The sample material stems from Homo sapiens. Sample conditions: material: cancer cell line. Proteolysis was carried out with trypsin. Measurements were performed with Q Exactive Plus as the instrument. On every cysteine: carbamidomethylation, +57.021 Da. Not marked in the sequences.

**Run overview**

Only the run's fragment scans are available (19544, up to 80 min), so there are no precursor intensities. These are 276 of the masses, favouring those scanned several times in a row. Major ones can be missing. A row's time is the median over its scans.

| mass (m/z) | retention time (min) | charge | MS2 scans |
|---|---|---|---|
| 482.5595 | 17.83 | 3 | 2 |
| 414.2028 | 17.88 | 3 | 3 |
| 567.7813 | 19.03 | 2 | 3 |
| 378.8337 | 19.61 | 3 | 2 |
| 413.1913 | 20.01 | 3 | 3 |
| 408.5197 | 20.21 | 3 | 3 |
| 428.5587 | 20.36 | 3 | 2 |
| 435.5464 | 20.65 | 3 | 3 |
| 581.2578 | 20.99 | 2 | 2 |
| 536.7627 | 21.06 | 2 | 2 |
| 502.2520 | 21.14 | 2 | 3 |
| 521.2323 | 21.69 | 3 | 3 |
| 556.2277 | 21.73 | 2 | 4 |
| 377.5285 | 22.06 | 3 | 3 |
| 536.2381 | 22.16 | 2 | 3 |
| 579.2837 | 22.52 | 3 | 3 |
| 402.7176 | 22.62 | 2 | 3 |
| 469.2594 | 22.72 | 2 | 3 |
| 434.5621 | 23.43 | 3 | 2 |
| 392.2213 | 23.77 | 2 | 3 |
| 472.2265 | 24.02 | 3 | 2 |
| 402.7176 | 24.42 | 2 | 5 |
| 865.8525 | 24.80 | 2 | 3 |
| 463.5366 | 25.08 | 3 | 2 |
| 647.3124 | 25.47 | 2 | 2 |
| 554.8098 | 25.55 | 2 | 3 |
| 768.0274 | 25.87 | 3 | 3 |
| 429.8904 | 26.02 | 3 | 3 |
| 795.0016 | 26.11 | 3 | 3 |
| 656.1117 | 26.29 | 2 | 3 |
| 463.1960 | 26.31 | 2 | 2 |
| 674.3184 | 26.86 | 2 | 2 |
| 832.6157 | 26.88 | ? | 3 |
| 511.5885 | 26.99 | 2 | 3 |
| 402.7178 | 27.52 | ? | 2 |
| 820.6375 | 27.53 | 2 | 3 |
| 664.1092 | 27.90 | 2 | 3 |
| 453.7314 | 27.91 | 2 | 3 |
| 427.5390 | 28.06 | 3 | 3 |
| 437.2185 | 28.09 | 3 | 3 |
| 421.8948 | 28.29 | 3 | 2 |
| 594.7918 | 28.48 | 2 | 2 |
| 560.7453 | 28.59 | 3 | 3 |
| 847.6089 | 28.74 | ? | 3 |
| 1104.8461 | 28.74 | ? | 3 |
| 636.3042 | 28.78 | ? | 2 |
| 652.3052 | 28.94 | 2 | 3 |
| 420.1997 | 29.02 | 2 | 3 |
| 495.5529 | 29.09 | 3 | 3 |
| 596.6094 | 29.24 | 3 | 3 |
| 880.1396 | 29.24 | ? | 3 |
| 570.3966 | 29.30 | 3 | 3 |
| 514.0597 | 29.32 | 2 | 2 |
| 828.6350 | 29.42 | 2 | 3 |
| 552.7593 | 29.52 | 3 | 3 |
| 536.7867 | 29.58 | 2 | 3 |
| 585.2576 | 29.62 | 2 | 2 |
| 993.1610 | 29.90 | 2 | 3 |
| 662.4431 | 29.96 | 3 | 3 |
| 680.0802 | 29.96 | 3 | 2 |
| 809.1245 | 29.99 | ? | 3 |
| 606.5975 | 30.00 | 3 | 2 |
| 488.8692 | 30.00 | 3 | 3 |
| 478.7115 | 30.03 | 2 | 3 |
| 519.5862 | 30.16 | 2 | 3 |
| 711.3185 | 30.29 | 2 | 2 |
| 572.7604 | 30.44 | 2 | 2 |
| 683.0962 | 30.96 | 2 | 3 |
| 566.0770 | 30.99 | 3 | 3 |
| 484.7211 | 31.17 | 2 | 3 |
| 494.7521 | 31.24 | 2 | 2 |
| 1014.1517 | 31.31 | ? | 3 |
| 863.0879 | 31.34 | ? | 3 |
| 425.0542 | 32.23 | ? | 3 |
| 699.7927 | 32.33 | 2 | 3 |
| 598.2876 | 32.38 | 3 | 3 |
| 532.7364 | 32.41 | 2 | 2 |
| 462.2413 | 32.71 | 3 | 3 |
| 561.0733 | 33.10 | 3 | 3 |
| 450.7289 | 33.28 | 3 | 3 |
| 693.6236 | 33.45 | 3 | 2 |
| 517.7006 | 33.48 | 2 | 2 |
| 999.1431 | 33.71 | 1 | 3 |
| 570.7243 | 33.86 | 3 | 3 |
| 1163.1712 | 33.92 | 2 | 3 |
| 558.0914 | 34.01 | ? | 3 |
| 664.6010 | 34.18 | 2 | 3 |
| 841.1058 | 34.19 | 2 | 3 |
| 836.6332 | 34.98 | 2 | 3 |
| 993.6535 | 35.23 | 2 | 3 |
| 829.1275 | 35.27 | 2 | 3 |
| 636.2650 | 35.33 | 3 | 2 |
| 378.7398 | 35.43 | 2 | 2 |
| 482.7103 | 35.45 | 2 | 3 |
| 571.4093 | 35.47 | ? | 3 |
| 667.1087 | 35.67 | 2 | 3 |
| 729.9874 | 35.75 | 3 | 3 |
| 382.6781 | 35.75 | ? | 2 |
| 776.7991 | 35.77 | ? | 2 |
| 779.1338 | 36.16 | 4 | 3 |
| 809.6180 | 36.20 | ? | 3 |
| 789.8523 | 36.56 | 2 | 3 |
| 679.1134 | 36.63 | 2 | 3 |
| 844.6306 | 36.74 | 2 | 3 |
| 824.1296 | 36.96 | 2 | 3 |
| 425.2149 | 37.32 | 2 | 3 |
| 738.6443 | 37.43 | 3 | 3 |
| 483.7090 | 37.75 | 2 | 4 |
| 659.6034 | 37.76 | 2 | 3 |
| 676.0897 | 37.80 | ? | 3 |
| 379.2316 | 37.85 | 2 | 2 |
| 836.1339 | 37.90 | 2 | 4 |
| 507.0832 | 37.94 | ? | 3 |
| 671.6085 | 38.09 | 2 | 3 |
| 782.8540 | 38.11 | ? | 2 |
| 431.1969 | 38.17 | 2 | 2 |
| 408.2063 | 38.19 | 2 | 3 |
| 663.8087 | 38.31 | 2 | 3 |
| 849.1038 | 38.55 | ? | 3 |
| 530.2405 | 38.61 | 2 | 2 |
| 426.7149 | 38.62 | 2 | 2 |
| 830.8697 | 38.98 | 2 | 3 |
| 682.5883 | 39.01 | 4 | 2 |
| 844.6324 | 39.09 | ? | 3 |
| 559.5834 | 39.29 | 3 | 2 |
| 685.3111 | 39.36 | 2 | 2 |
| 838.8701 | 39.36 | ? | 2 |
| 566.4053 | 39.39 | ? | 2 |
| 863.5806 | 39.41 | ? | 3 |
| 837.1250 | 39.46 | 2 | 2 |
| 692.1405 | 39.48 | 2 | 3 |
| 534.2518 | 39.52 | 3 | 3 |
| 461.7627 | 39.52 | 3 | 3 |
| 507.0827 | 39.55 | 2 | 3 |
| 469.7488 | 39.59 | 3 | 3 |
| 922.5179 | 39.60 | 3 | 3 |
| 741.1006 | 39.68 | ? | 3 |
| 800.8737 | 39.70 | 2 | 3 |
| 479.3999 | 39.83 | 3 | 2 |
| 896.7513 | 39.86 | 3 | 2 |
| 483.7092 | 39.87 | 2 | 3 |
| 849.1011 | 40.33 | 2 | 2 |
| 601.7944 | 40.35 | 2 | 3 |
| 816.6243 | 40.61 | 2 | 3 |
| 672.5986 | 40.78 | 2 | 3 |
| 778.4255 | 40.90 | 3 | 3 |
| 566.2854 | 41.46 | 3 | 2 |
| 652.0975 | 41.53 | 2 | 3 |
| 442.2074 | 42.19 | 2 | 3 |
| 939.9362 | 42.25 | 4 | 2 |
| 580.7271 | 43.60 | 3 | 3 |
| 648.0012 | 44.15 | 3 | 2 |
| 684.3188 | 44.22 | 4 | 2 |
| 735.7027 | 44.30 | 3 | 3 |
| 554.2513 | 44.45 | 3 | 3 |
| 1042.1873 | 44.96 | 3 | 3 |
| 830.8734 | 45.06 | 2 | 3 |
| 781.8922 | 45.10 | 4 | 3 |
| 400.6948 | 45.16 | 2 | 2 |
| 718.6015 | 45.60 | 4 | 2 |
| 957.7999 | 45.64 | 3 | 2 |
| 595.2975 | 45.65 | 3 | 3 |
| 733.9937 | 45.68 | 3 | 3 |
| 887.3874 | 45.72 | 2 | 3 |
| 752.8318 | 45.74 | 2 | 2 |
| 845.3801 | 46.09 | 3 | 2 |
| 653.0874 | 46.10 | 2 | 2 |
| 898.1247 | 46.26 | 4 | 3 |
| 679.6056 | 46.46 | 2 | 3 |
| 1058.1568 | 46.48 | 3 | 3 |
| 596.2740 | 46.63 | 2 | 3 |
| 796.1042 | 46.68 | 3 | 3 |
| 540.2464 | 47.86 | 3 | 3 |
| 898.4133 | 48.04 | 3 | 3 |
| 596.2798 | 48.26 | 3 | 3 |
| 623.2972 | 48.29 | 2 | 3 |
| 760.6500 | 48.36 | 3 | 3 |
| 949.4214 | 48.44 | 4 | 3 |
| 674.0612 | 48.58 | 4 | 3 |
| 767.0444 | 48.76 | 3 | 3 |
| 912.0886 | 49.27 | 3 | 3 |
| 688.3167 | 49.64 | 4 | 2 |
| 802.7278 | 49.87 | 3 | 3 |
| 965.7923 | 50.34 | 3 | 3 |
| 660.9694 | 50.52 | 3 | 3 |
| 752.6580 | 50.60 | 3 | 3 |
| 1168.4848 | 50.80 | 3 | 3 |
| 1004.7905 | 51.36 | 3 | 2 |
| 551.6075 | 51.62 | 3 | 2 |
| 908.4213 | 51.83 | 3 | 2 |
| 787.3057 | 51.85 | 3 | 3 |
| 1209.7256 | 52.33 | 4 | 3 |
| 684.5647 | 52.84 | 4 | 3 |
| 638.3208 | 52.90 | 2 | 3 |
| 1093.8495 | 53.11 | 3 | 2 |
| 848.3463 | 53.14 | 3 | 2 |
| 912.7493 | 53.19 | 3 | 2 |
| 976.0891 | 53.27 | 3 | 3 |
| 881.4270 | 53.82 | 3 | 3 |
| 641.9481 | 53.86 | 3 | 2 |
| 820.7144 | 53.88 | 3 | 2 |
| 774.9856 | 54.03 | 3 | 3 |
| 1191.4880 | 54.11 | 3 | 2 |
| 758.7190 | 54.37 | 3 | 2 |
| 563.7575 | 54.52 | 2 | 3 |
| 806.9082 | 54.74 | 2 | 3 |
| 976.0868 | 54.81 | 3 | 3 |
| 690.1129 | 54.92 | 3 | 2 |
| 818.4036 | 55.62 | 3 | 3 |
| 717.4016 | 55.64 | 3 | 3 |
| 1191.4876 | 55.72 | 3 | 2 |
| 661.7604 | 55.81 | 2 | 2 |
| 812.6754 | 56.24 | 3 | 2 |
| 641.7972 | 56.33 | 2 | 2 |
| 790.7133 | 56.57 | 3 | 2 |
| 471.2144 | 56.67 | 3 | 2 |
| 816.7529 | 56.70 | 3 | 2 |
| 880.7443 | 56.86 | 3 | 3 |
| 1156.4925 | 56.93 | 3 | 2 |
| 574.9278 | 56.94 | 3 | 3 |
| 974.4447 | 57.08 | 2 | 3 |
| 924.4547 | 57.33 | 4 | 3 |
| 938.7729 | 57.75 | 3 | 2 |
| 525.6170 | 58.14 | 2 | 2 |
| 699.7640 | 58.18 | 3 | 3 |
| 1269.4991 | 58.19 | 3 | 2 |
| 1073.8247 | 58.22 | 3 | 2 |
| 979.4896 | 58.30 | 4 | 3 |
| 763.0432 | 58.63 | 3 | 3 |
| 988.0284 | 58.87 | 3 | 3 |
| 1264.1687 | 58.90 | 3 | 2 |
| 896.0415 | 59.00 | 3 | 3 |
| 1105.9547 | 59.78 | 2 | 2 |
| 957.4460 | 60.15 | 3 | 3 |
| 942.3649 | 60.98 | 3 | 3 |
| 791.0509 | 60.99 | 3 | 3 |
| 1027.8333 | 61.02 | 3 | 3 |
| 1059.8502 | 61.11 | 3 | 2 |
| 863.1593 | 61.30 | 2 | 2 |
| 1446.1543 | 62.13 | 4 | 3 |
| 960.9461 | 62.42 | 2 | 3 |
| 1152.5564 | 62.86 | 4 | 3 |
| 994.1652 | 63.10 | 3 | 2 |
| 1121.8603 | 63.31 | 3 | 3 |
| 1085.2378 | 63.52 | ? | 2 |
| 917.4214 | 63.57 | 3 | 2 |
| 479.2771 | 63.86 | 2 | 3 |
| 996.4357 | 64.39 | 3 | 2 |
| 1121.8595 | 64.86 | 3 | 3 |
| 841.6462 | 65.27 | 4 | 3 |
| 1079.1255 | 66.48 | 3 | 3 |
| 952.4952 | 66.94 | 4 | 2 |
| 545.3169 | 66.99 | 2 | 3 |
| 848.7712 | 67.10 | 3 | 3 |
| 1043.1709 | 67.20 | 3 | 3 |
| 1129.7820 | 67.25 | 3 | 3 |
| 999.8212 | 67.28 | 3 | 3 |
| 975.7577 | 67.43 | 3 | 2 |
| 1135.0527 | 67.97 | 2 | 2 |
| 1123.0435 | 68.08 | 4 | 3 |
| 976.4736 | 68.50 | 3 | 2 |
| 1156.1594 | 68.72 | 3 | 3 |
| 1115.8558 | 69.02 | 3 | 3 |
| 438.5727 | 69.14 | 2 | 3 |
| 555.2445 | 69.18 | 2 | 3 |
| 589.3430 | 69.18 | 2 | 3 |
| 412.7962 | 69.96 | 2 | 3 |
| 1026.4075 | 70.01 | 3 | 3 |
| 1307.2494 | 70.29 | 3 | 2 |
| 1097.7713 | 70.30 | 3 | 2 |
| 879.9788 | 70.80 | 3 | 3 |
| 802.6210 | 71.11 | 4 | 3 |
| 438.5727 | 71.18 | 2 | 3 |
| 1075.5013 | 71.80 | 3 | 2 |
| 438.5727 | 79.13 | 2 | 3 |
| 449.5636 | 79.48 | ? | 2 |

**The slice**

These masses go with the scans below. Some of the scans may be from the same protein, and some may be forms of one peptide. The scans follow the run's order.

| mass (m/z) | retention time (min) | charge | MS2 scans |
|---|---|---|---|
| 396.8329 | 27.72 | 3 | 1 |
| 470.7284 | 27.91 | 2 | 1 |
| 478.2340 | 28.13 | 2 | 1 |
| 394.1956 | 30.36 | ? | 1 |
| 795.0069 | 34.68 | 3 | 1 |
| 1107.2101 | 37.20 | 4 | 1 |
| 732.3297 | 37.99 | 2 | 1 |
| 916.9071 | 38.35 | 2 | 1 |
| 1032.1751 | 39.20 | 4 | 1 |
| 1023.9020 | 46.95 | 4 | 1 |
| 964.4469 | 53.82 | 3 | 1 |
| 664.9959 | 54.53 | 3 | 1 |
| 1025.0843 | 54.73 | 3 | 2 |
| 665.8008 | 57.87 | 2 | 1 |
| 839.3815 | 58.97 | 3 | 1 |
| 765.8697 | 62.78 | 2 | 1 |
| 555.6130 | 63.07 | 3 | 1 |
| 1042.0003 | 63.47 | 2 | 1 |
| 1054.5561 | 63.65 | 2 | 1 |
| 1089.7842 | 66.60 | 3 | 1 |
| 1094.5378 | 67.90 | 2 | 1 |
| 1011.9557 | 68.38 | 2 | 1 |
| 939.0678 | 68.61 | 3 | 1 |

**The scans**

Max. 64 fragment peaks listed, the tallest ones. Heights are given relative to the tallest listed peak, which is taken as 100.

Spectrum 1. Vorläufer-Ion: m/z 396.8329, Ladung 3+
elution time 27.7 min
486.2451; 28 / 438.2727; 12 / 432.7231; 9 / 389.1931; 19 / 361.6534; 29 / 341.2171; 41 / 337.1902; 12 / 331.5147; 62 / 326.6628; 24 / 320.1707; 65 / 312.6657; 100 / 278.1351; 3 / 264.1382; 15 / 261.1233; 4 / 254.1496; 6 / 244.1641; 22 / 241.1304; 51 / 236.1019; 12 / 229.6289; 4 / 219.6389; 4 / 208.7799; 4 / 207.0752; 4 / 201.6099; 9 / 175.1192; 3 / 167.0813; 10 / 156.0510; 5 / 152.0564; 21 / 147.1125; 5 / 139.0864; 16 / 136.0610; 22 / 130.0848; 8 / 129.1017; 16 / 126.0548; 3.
Top hit: RYS[Phospho]PS[Phospho]PPPK
P(correct): 99%
From: Serine/arginine repetitive matrix protein 1 (SRRM1, Q8IYB3)
Ion assignments: 147.1125 y1, 244.1641 y2, 341.2171 y3, 438.2727 y4, 219.6389 y4^2, 320.1707 b2, 129.1017 y1-H2O, 130.0848 y1-NH3, 254.1496 y5-H3PO4^2, 389.1931 b3-H3PO4, 486.2451 b4-H3PO4

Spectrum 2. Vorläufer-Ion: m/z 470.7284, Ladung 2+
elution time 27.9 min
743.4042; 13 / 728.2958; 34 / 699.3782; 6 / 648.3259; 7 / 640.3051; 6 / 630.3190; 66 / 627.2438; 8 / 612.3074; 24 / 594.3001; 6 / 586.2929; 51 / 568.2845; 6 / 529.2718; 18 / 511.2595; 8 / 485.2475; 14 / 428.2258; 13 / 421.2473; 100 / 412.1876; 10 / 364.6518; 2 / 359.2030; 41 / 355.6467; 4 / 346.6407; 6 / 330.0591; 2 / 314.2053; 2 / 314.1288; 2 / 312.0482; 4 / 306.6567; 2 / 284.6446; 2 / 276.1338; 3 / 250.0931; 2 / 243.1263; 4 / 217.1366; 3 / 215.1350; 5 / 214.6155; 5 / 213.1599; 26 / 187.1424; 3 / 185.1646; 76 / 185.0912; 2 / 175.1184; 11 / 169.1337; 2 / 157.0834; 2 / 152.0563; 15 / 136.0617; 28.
Top hit: VLTTS[Phospho]PSR
P(correct): 98%
From: Pleckstrin homology-like domain family B member 1 (PHLDB1, Q86UU1)
Ion assignments: 175.1184 y1, 359.2030 y3, 627.2438 y5, 314.1288 y5^2, 728.2958 y6, 364.6518 y6^2, 213.1599 b2, 314.2053 b3, 428.2258 y4-H3PO4, 214.6155 y4-H3PO4^2, 529.2718 y5-H3PO4, 630.3190 y6-H3PO4, 355.6467 y6-H2O^2, 743.4042 y7-H3PO4, 412.1876 y7-H2O^2, 185.1646 a2, 185.0912 internal PS

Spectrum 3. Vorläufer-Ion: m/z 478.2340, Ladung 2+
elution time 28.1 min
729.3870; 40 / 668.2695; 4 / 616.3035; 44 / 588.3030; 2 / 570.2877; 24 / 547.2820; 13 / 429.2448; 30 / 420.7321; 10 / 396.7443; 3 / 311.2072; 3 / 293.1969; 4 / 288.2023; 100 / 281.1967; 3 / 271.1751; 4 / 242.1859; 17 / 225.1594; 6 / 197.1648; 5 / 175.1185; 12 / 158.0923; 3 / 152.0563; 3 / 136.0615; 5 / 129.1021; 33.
Top hit: KLS[Phospho]SGDLR
P(correct): 98%
From: Pleckstrin homology-like domain family B member 1 (PHLDB1, Q86UU1)
Ion assignments: 175.1185 y1, 288.2023 y2, 547.2820 y5, 242.1859 b2, 668.2695 b6, 158.0923 y1-NH3, 271.1751 y2-NH3, 616.3035 y6-H3PO4, 729.3870 y7-H3PO4, 225.1594 b2-NH3, 311.2072 b3-H3PO4, 570.2877 b6-H3PO4, 429.2448 precursor-H3PO4^2

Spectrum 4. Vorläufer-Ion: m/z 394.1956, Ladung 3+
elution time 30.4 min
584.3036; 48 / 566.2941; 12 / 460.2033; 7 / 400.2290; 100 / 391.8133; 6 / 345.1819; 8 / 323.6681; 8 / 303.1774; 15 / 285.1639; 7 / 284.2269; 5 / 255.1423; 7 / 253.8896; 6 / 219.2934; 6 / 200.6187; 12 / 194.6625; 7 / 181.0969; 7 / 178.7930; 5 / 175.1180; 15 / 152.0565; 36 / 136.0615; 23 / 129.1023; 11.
Top hit: GSKES[Phospho]LVPQR
P(correct): 55%
Other possibilities: GS[Phospho]KESLVPQR [35%]
From: Serine/threonine-protein kinase LATS1 (LATS1, O95835)
Ion assignments, assuming the first: 175.1180 y1, 303.1774 y2, 400.2290 y3, 200.6187 y3^2, 255.1423 b3-H2O, 584.3036 b6-H3PO4

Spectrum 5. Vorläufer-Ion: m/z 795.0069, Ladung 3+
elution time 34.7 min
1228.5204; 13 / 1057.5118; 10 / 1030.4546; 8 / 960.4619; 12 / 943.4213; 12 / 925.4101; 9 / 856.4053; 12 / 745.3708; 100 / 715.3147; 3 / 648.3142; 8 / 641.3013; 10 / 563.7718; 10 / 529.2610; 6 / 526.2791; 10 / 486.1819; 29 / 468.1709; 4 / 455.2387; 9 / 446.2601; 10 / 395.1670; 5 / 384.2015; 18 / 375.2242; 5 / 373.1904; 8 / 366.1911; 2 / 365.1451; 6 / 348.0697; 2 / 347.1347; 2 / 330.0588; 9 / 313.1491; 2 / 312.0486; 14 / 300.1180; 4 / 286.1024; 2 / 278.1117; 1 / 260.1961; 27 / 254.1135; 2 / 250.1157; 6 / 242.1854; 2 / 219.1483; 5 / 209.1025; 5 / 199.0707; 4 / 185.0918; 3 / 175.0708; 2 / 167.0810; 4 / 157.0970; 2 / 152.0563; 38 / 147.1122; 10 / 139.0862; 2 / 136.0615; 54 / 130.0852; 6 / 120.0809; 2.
Top hit: FVHAADSSQSES[Phospho]PSQPSDADIK
P(correct): 98%
From: Nuclear factor 1 A-type (NFIA, Q12857)
Ion assignments: 147.1122 y1, 260.1961 y2, 375.2242 y3, 446.2601 y4, 648.3142 y6, 745.3708 y7, 373.1904 y7^2, 960.4619 y9, 1057.5118 y10, 529.2610 y10^2, 384.2015 b3, 455.2387 b4, 526.2791 b5, 641.3013 b6, 943.4213 b9, 1030.4546 b10, 130.0852 y1-NH3, 242.1854 y2-H2O, 856.4053 y8-NH3, 563.7718 y11-H3PO4^2, 366.1911 b3-H2O, 925.4101 b9-H2O, 1228.5204 b12-H3PO4, 219.1483 a2, 157.0970 internal PS-CO, 167.0810 internal PS-H2O, 175.0708 internal SS, 185.0918 internal PS, 209.1025 internal HA, 300.1180 internal PSD, 313.1491 internal PSQ, 395.1670 internal HAAD, 486.1819 internal PSDAD, 120.0809 imm(F)

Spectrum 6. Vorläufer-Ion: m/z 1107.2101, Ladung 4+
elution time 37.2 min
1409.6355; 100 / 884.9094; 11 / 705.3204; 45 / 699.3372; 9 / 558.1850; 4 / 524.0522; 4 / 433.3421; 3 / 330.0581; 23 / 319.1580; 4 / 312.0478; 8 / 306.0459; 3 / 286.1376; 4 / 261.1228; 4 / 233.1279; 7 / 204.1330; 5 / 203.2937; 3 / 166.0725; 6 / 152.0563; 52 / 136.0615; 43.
Top hit: IGDTCDNNQDIDEDGHQNNLDNCPYVPNANQADHDKDGK
P(correct): 60%
From: Thrombospondin-1 (THBS1, P07996), if the peptide is right
Ion assignments: 204.1330 y2, 319.1580 y3, 699.3372 y6, 1409.6355 y13, 705.3204 y13^2, 884.9094 y16^2, 286.1376 b3, 233.1279 internal PY-CO, 261.1228 internal PY

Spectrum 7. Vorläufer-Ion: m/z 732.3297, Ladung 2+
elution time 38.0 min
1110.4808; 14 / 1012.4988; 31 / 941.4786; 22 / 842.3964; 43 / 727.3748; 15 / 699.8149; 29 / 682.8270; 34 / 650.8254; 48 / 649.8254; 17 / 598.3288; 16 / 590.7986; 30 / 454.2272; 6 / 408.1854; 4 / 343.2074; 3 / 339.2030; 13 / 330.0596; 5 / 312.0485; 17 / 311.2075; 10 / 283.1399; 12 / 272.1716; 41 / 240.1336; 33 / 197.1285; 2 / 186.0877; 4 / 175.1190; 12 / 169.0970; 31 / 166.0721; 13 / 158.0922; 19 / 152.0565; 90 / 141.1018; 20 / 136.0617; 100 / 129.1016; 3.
Top hit: NAPAAVDEGSIS[Phospho]PR
P(correct): 90%
Other possibilities: NAPAAVDEGS[Phospho]ISPR [10%]
From: DNA excision repair protein ERCC-5 (ERCC5, P28715)
Ion assignments, assuming the first: 175.1190 y1, 272.1716 y2, 1110.4808 y10, 186.0877 b2, 283.1399 b3, 598.3288 y6-H3PO4, 727.3748 y7-H3PO4, 842.3964 y8-H3PO4, 1012.4988 y10-H3PO4, 590.7986 y12-H3PO4^2, 408.1854 b5-NH3, 158.0922 a2, 240.1336 internal APA, 339.2030 internal PAAV, 454.2272 internal PAAVD

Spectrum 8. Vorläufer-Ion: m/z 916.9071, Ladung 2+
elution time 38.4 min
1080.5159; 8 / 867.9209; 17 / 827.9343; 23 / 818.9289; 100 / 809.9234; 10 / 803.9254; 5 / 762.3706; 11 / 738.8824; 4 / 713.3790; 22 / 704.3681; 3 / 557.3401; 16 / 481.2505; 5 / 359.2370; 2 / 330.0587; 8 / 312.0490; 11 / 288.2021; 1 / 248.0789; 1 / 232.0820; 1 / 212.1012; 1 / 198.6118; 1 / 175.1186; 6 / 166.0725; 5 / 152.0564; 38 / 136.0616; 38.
Top hit: AAS[Phospho]PYSQRPAS[Phospho]PTAIR
P(correct): 80%
Other possibilities: AAS[Phospho]PYS[Phospho]QRPASPTAIR [5%]
From: Plakophilin-4 (PKP4, Q99569)
Ion assignments, assuming the first: 175.1186 y1, 288.2021 y2, 359.2370 y3, 557.3401 y5, 762.3706 y13^2, 713.3790 y13-H3PO4^2, 212.1012 b3-H3PO4, 867.9209 precursor-H3PO4^2

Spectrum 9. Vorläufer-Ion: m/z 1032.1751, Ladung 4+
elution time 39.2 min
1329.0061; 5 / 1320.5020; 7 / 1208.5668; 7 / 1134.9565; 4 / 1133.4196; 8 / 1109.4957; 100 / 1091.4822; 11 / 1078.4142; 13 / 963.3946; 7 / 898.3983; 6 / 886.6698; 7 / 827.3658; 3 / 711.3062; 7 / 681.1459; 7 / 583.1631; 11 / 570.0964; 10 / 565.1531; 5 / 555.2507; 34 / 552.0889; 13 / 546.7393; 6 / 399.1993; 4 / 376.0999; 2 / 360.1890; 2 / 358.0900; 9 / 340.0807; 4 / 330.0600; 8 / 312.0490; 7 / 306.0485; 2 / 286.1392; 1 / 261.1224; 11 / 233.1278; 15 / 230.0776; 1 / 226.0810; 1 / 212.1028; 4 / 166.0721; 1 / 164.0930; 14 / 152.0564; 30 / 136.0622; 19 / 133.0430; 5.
Top hit: IGDTCDNNQDIDEDGHQNNLDNCPYVPNANQADHDK
P(correct): 90%
From: Thrombospondin-1 (THBS1, P07996)
Ion assignments: 399.1993 y3, 827.3658 y7, 898.3983 y8, 1109.4957 y10, 555.2507 y10^2, 1208.5668 y11, 286.1392 b3, 1133.4196 b10, 1078.4142 b19^2, 1134.9565 b20^2, 1091.4822 y10-H2O, 546.7393 y10-NH3^2, 1320.5020 b23-H2O^2, 212.1028 internal PN, 230.0776 internal DN, 233.1278 internal PY-CO, 261.1224 internal PY, 360.1890 internal PYV, 133.0430 imm(C(cam))

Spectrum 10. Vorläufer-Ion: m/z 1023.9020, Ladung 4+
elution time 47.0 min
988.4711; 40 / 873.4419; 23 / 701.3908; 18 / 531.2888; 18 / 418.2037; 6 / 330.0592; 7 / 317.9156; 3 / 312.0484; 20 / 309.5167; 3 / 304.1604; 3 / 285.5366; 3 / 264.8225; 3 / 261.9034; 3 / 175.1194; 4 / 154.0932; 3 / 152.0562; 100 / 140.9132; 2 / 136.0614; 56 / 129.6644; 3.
Top hit: CDNCPYNHNPDQADTDNNGEGDACAADIDGDGILNER
P(correct): 60%
From: Thrombospondin-1 (THBS1, P07996), if the peptide is right
Ion assignments: 175.1194 y1, 304.1604 y2, 418.2037 y3, 531.2888 y4, 701.3908 y6, 873.4419 y8, 988.4711 y9

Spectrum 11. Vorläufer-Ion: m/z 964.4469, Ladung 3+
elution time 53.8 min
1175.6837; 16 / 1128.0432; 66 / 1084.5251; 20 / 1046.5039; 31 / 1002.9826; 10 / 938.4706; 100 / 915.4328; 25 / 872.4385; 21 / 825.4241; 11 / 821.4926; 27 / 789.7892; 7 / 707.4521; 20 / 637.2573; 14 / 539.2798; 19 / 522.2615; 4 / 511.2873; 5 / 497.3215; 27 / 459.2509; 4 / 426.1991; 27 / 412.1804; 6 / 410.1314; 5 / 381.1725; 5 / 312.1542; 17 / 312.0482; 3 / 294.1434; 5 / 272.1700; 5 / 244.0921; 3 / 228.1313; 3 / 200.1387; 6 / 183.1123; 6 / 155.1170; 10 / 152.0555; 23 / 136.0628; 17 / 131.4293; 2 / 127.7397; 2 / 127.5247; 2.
Top hit: S[Phospho]LENIYSEPEGQECGPSINPLPKPR
P(correct): 99%
From: DENN domain-containing protein 2C (DENND2C, Q68D51)
Ion assignments: 272.1700 y2, 497.3215 y4, 707.4521 y6, 821.4926 y7, 1175.6837 y11, 825.4241 y15^2, 938.4706 y17^2, 1002.9826 y18^2, 1046.5039 y19^2, 1128.0432 y20^2, 410.1314 b3, 637.2573 b5, 183.1123 b2-H3PO4, 312.1542 b3-H3PO4, 426.1991 b4-H3PO4, 539.2798 b5-H3PO4, 200.1387 internal NI-CO, 228.1313 internal NI, 244.0921 internal EN, 412.1804 internal PEGQ

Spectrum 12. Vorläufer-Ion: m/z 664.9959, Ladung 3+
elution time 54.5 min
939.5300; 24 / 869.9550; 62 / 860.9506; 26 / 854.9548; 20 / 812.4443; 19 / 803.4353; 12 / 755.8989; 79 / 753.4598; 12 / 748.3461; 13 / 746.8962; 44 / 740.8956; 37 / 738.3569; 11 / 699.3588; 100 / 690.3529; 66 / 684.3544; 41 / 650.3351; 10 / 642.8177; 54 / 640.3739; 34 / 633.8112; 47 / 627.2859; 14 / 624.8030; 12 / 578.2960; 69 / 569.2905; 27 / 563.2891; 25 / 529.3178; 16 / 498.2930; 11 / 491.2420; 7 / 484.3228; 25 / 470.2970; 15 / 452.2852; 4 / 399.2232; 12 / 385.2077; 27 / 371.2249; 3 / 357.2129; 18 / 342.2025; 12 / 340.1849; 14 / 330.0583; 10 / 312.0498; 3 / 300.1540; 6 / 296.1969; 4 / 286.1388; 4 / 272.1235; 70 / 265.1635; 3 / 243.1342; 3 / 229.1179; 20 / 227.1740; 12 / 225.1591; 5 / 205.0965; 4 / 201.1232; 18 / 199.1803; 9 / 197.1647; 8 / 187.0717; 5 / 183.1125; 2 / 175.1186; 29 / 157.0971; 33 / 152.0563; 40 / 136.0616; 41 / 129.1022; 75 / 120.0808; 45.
Top hit: GVDLLLEGVQGESS[Phospho]PTRR
P(correct): 70%
Other possibilities: GVDLLLEGVQGES[Phospho]SPTRR [20%]
From: Ribosomal protein S6 kinase delta-1 (RPS6KC1, Q96S38)
Ion assignments, assuming the first: 175.1186 y1, 529.3178 y4, 265.1635 y4^2, 627.2859 y11^2, 748.3461 y13^2, 157.0971 b2, 272.1235 b3, 385.2077 b4, 498.2930 b5, 578.2960 y11-H3PO4^2, 642.8177 y12-H3PO4^2, 699.3588 y13-H3PO4^2, 755.8989 y14-H3PO4^2, 812.4443 y15-H3PO4^2, 869.9550 y16-H3PO4^2, 860.9506 b17-H3PO4^2, 129.1022 a2, 357.2129 a4, 470.2970 a5, 187.0717 internal EG, 199.1803 internal LL-CO, 201.1232 internal DL-CO, 227.1740 internal LL, 229.1179 internal DL, 243.1342 internal LE, 286.1388 internal EGV, 300.1540 internal LEG, 342.2025 internal DLL, 399.2232 internal LEGV

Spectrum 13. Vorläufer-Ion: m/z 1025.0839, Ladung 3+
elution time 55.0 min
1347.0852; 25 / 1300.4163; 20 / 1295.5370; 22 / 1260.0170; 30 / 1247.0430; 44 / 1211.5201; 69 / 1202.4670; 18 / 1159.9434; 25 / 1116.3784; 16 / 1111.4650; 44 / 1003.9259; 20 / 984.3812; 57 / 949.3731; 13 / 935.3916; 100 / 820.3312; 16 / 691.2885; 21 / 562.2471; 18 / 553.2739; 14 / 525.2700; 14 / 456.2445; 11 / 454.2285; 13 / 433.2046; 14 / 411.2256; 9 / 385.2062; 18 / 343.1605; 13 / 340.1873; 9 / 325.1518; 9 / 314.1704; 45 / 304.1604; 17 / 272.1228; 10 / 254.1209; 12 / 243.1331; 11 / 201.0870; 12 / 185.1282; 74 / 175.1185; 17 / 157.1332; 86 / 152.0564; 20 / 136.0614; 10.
Top hit: ALEAASLSQHPPSLCIS[Phospho]DS[Phospho]EEEEEER
P(correct): 95%
From: Ribosomal RNA-processing protein 8 (RRP8, O43159)
Ion assignments: 175.1185 y1, 304.1604 y2, 433.2046 y3, 562.2471 y4, 691.2885 y5, 820.3312 y6, 949.3731 y7, 1116.3784 y8, 185.1282 b2, 314.1704 b3, 385.2062 b4, 456.2445 b5, 1300.4163 y10-H3PO4, 984.3812 y16-H3PO4^2, 525.2700 b6-H2O, 157.1332 a2, 201.0870 internal EA, 243.1331 internal LE, 272.1228 internal EAA

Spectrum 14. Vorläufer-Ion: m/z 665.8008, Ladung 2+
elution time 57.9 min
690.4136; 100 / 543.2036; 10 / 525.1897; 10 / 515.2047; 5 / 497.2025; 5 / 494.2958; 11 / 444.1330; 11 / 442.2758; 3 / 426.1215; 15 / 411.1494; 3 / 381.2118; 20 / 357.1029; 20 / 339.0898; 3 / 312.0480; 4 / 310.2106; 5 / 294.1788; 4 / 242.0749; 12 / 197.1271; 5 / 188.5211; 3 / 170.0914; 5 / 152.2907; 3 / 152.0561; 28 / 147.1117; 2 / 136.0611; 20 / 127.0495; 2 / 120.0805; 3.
Top hit: GS[Phospho]DDSVPVISFK
P(correct): 90%
Other possibilities: GSDDS[Phospho]VPVISFK [10%]
From: Ribosomal protein S6 kinase delta-1 (RPS6KC1, Q96S38)
Ion assignments, assuming the first: 147.1117 y1, 294.1788 y2, 381.2118 y3, 494.2958 y4, 690.4136 y6, 127.0495 b2-H3PO4, 242.0749 b3-H3PO4, 357.1029 b4-H3PO4, 444.1330 b5-H3PO4, 543.2036 b6-H3PO4, 197.1271 internal VP, 310.2106 internal PVI, 120.0805 imm(F)

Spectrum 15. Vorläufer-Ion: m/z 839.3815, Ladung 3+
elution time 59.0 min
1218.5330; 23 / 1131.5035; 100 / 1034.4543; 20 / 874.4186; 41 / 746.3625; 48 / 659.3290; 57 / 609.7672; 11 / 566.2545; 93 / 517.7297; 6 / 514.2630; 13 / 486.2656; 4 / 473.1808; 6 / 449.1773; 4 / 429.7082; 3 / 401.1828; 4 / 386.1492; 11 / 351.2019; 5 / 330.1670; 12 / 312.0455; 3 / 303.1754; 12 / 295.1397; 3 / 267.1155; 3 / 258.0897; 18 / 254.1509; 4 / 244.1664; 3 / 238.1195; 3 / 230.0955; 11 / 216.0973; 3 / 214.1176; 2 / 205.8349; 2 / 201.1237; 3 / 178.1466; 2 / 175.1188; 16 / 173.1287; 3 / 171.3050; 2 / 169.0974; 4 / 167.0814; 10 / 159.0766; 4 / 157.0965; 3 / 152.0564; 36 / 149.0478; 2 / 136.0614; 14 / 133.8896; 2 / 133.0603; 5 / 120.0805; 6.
Top hit: LS[Phospho]PAYSLGSLTGASPCQSPCVQR
P(correct): 85%
From: Pleckstrin homology-like domain family B member 1 (PHLDB1, Q86UU1)
Ion assignments: 175.1188 y1, 303.1754 y2, 659.3290 y5, 330.1670 y5^2, 746.3625 y6, 874.4186 y7, 1034.4543 y8, 517.7297 y8^2, 1131.5035 y9, 566.2545 y9^2, 1218.5330 y10, 609.7672 y10^2, 449.1773 b4, 351.2019 b4-H3PO4, 514.2630 b5-H3PO4, 159.0766 internal TG, 169.0974 internal PA, 173.1287 internal SL-CO, 201.1237 internal SL, 216.0973 internal QS, 230.0955 internal PC-CO, 258.0897 internal PC, 386.1492 internal PCQ, 473.1808 internal SPCQ

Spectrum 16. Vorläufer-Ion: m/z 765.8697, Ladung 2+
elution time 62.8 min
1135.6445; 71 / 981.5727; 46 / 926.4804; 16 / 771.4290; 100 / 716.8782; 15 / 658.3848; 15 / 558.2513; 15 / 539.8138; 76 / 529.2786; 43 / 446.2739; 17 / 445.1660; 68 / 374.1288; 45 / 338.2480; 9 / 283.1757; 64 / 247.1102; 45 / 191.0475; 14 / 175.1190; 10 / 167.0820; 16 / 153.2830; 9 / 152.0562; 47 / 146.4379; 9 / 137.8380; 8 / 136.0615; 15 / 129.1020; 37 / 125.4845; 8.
Top hit: not identified

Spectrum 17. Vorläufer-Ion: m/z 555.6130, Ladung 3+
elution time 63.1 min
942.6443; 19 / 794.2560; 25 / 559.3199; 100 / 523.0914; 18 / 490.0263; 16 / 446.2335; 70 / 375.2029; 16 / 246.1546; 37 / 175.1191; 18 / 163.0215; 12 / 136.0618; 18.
Top hit: GLLTDS[Phospho]PAATVLAEAR
P(correct): 70%
Other possibilities: GLLTDSPAAT[Phospho]VLAEAR [10%]; GLLT[Phospho]DSPAATVLAEAR [10%]
From: Pleckstrin homology-like domain family B member 1 (PHLDB1, Q86UU1)
Ion assignments, assuming the first: 175.1191 y1, 246.1546 y2, 375.2029 y3, 446.2335 y4, 559.3199 y5

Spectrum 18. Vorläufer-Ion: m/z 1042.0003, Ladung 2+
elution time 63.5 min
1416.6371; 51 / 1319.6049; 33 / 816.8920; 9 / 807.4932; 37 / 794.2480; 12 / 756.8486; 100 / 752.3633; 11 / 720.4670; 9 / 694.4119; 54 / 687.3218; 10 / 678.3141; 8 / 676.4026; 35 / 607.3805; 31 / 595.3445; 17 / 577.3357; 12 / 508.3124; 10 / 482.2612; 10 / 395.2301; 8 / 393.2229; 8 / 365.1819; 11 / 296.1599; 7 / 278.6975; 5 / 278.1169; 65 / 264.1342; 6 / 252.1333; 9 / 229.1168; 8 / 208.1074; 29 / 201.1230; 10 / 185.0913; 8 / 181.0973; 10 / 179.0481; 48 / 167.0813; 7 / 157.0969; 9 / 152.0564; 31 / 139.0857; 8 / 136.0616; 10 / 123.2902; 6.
Top hit: SPPTVLVICGPGNNGGDGLVC
P(correct): 90%
From: NAD(P)H-hydrate epimerase (NAXE, Q8NCW5)
Ion assignments: 179.0481 y1, 278.1169 y2, 185.0913 b2, 482.2612 b5, 595.3445 b6, 694.4119 b7, 807.4932 b8, 167.0813 b2-H2O, 264.1342 b3-H2O, 365.1819 b4-H2O, 577.3357 b6-H2O, 676.4026 b7-H2O, 157.0969 a2, 201.1230 internal TV, 296.1599 internal PPT, 395.2301 internal PPTV, 508.3124 internal PPTVL, 607.3805 internal PPTVLV

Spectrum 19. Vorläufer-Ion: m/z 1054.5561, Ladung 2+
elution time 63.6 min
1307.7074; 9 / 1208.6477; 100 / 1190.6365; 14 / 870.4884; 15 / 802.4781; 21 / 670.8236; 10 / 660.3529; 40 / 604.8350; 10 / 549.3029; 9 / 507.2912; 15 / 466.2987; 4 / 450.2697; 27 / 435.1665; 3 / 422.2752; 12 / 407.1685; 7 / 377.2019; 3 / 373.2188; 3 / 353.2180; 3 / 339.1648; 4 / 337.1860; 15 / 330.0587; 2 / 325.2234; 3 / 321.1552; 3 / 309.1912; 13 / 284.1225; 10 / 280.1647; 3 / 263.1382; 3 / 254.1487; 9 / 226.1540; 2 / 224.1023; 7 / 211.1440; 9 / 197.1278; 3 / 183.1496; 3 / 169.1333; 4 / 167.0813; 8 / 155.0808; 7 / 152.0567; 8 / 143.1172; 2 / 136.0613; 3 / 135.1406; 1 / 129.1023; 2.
Top hit: GS[Phospho]PLLGPVVPGPSPIPSVTEK
P(correct): 90%
From: Centromere protein F (CENPF, P49454)
Ion assignments: 377.2019 y3, 660.3529 y6, 870.4884 y8, 1208.6477 y12, 604.8350 y12^2, 1307.7074 y13, 435.1665 b4, 129.1023 y1-H2O, 1190.6365 y12-H2O, 224.1023 b3-H3PO4, 337.1860 b4-H3PO4, 450.2697 b5-H3PO4, 507.2912 b6-H3PO4, 802.4781 b9-H3PO4, 407.1685 a4, 155.0808 internal GP, 169.1333 internal PV-CO, 183.1496 internal PL-CO, 197.1278 internal PV, 211.1440 internal PL, 254.1487 internal GPV, 339.1648 internal PGPS, 353.2180 internal GPVV, 549.3029 internal PGPSPI

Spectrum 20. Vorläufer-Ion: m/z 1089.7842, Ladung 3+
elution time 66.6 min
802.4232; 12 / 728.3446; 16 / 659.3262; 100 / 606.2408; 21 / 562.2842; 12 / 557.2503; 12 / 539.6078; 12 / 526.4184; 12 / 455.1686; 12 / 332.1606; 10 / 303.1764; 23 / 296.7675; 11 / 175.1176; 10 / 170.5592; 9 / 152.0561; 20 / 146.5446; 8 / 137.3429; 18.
Top hit: unknown

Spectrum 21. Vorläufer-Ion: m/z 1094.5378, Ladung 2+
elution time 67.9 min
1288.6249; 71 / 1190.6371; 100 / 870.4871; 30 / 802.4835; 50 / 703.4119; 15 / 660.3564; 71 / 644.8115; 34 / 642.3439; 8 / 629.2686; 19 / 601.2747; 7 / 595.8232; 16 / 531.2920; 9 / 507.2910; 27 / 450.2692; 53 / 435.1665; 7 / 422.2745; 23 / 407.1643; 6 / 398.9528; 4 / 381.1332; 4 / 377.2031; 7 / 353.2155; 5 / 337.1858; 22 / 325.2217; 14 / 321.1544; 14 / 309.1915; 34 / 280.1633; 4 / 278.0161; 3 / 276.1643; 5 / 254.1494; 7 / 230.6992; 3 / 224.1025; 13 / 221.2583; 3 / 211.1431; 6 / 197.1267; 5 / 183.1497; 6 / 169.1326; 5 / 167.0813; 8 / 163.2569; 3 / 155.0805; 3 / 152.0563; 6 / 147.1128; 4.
Relative to scan 19, the neutral mass is about 79.96 Da heavier. Shared peaks include scan 19's b4, y3, y6 and y8. Moved by the same mass, divided by the ion's charge: scan 19's y12 to 1288.6249, y12^2 to 644.8115.
Top hit: GS[Phospho]PLLGPVVPGPS[Phospho]PIPSVTEK
P(correct): 99%
From: Centromere protein F (CENPF, P49454)
Ion assignments: 147.1128 y1, 377.2031 y3, 660.3564 y6, 870.4871 y8, 1288.6249 y12, 644.8115 y12^2, 435.1665 b4, 642.3439 y6-H2O, 1190.6371 y12-H3PO4, 595.8232 y12-H3PO4^2, 224.1025 b3-H3PO4, 337.1858 b4-H3PO4, 450.2692 b5-H3PO4, 507.2910 b6-H3PO4, 703.4119 b8-H3PO4, 802.4835 b9-H3PO4, 155.0805 internal GP, 169.1326 internal PV-CO, 183.1497 internal PL-CO, 197.1267 internal PV, 211.1431 internal PL, 254.1494 internal GPV, 353.2155 internal GPVV, 629.2686 internal PGPS[Phospho]PI

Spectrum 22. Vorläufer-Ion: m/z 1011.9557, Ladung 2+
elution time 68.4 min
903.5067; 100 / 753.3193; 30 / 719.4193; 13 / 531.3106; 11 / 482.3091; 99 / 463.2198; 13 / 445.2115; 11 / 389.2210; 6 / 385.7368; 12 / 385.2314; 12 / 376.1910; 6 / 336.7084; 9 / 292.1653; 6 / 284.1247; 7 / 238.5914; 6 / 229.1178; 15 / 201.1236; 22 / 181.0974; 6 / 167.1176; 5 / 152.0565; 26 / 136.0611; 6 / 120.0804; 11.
Top hit: DLFSLDSEDPSPAS[Phospho]PPLR
P(correct): 80%
Other possibilities: DLFSLDSEDPS[Phospho]PASPPLR [10%]
From: PAXIP1-associated glutamate-rich protein 1 (PAGR1, Q9BTK6)
Ion assignments, assuming the first: 482.3091 y4, 229.1178 b2, 376.1910 b3, 463.2198 b4, 719.4193 y7-H3PO4, 903.5067 y9-H3PO4, 445.2115 b4-H2O, 201.1236 a2, 120.0804 imm(F)

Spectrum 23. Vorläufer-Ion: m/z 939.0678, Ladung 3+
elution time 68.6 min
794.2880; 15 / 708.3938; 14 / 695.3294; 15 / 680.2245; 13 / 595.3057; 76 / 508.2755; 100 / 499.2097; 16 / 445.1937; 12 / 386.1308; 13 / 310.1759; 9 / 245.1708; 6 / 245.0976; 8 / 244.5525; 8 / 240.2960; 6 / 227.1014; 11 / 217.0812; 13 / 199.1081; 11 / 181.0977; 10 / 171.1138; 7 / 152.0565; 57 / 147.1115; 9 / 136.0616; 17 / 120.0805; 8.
Top hit: S[Phospho]NSDITISELDVDSFDECISPTYK
P(correct): 45%
Other possibilities: SNS[Phospho]DITISELDVDSFDECISPTYK [40%]
From: Signal-induced proliferation-associated 1-like protein 1 (SIPA1L1, O43166), if the peptide is right
Ion assignments, assuming the first: 147.1115 y1, 310.1759 y2, 508.2755 y4, 595.3057 y5, 708.3938 y6, 386.1308 b4-H3PO4, 499.2097 b5-H3PO4, 680.2245 b6-H2O, 794.2880 b7-NH3, 171.1138 internal PT-CO, 181.0977 internal PT-H2O, 199.1081 internal PT, 217.0812 internal SE, 445.1937 internal SELD, 120.0805 imm(F)

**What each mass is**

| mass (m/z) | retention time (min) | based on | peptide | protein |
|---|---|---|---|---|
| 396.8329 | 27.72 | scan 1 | RYS[Phospho]PS[Phospho]PPPK | SRRM1 |
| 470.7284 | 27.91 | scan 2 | VLTTS[Phospho]PSR | PHLDB1 |
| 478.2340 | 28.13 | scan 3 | KLS[Phospho]SGDLR | PHLDB1 |
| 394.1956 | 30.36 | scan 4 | GSKES[Phospho]LVPQR (site uncertain) | LATS1 |
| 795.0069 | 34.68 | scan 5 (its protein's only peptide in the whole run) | FVHAADSSQSES[Phospho]PSQPSDADIK | NFIA (rests on one peptide) |
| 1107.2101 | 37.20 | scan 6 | IGDTCDNNQDIDEDGHQNNLDNCPYVPNANQADHDKDGK (uncertain) | THBS1, if the peptide is right |
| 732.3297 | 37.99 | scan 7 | NAPAAVDEGSIS[Phospho]PR (site uncertain) | ERCC5 |
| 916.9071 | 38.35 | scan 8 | AAS[Phospho]PYSQRPAS[Phospho]PTAIR (site uncertain) | PKP4 |
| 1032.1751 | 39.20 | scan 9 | IGDTCDNNQDIDEDGHQNNLDNCPYVPNANQADHDK | THBS1 |
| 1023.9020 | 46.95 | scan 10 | CDNCPYNHNPDQADTDNNGEGDACAADIDGDGILNER (uncertain) | THBS1, if the peptide is right |
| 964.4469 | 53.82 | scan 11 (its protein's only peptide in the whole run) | S[Phospho]LENIYSEPEGQECGPSINPLPKPR | DENND2C (rests on one peptide) |
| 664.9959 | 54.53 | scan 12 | GVDLLLEGVQGESS[Phospho]PTRR (site uncertain) | RPS6KC1 |
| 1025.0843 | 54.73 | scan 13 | ALEAASLSQHPPSLCIS[Phospho]DS[Phospho]EEEEEER | RRP8 |
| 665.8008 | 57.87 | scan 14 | GS[Phospho]DDSVPVISFK (site uncertain) | RPS6KC1 |
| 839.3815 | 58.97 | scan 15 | LS[Phospho]PAYSLGSLTGASPCQSPCVQR | PHLDB1 |
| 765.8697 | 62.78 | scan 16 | unknown | - |
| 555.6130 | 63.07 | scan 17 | GLLTDS[Phospho]PAATVLAEAR (site uncertain) | PHLDB1 |
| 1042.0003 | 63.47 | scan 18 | SPPTVLVICGPGNNGGDGLVC | NAXE |
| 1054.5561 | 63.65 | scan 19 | GS[Phospho]PLLGPVVPGPSPIPSVTEK | CENPF |
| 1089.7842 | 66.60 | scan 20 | unknown | - |
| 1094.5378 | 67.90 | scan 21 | GS[Phospho]PLLGPVVPGPS[Phospho]PIPSVTEK | CENPF |
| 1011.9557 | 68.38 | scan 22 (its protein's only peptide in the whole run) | DLFSLDSEDPSPAS[Phospho]PPLR (site uncertain) | PAGR1 (rests on one peptide) |
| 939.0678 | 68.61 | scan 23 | S[Phospho]NSDITISELDVDSFDECISPTYK (only a guess) | SIPA1L1, if the peptide is right |

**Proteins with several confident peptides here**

- Scans 2, 3, 15 and 17: 4 peptides of Pleckstrin homology-like domain family B member 1 (PHLDB1, Q86UU1). These scans cover residues 329-344, 415-422 and 538-568 of its 1377 residues.
- Scans 12 and 14: 2 peptides of Ribosomal protein S6 kinase delta-1 (RPS6KC1, Q96S38). These scans cover residues 269-286 and 663-674 of its 1066 residues.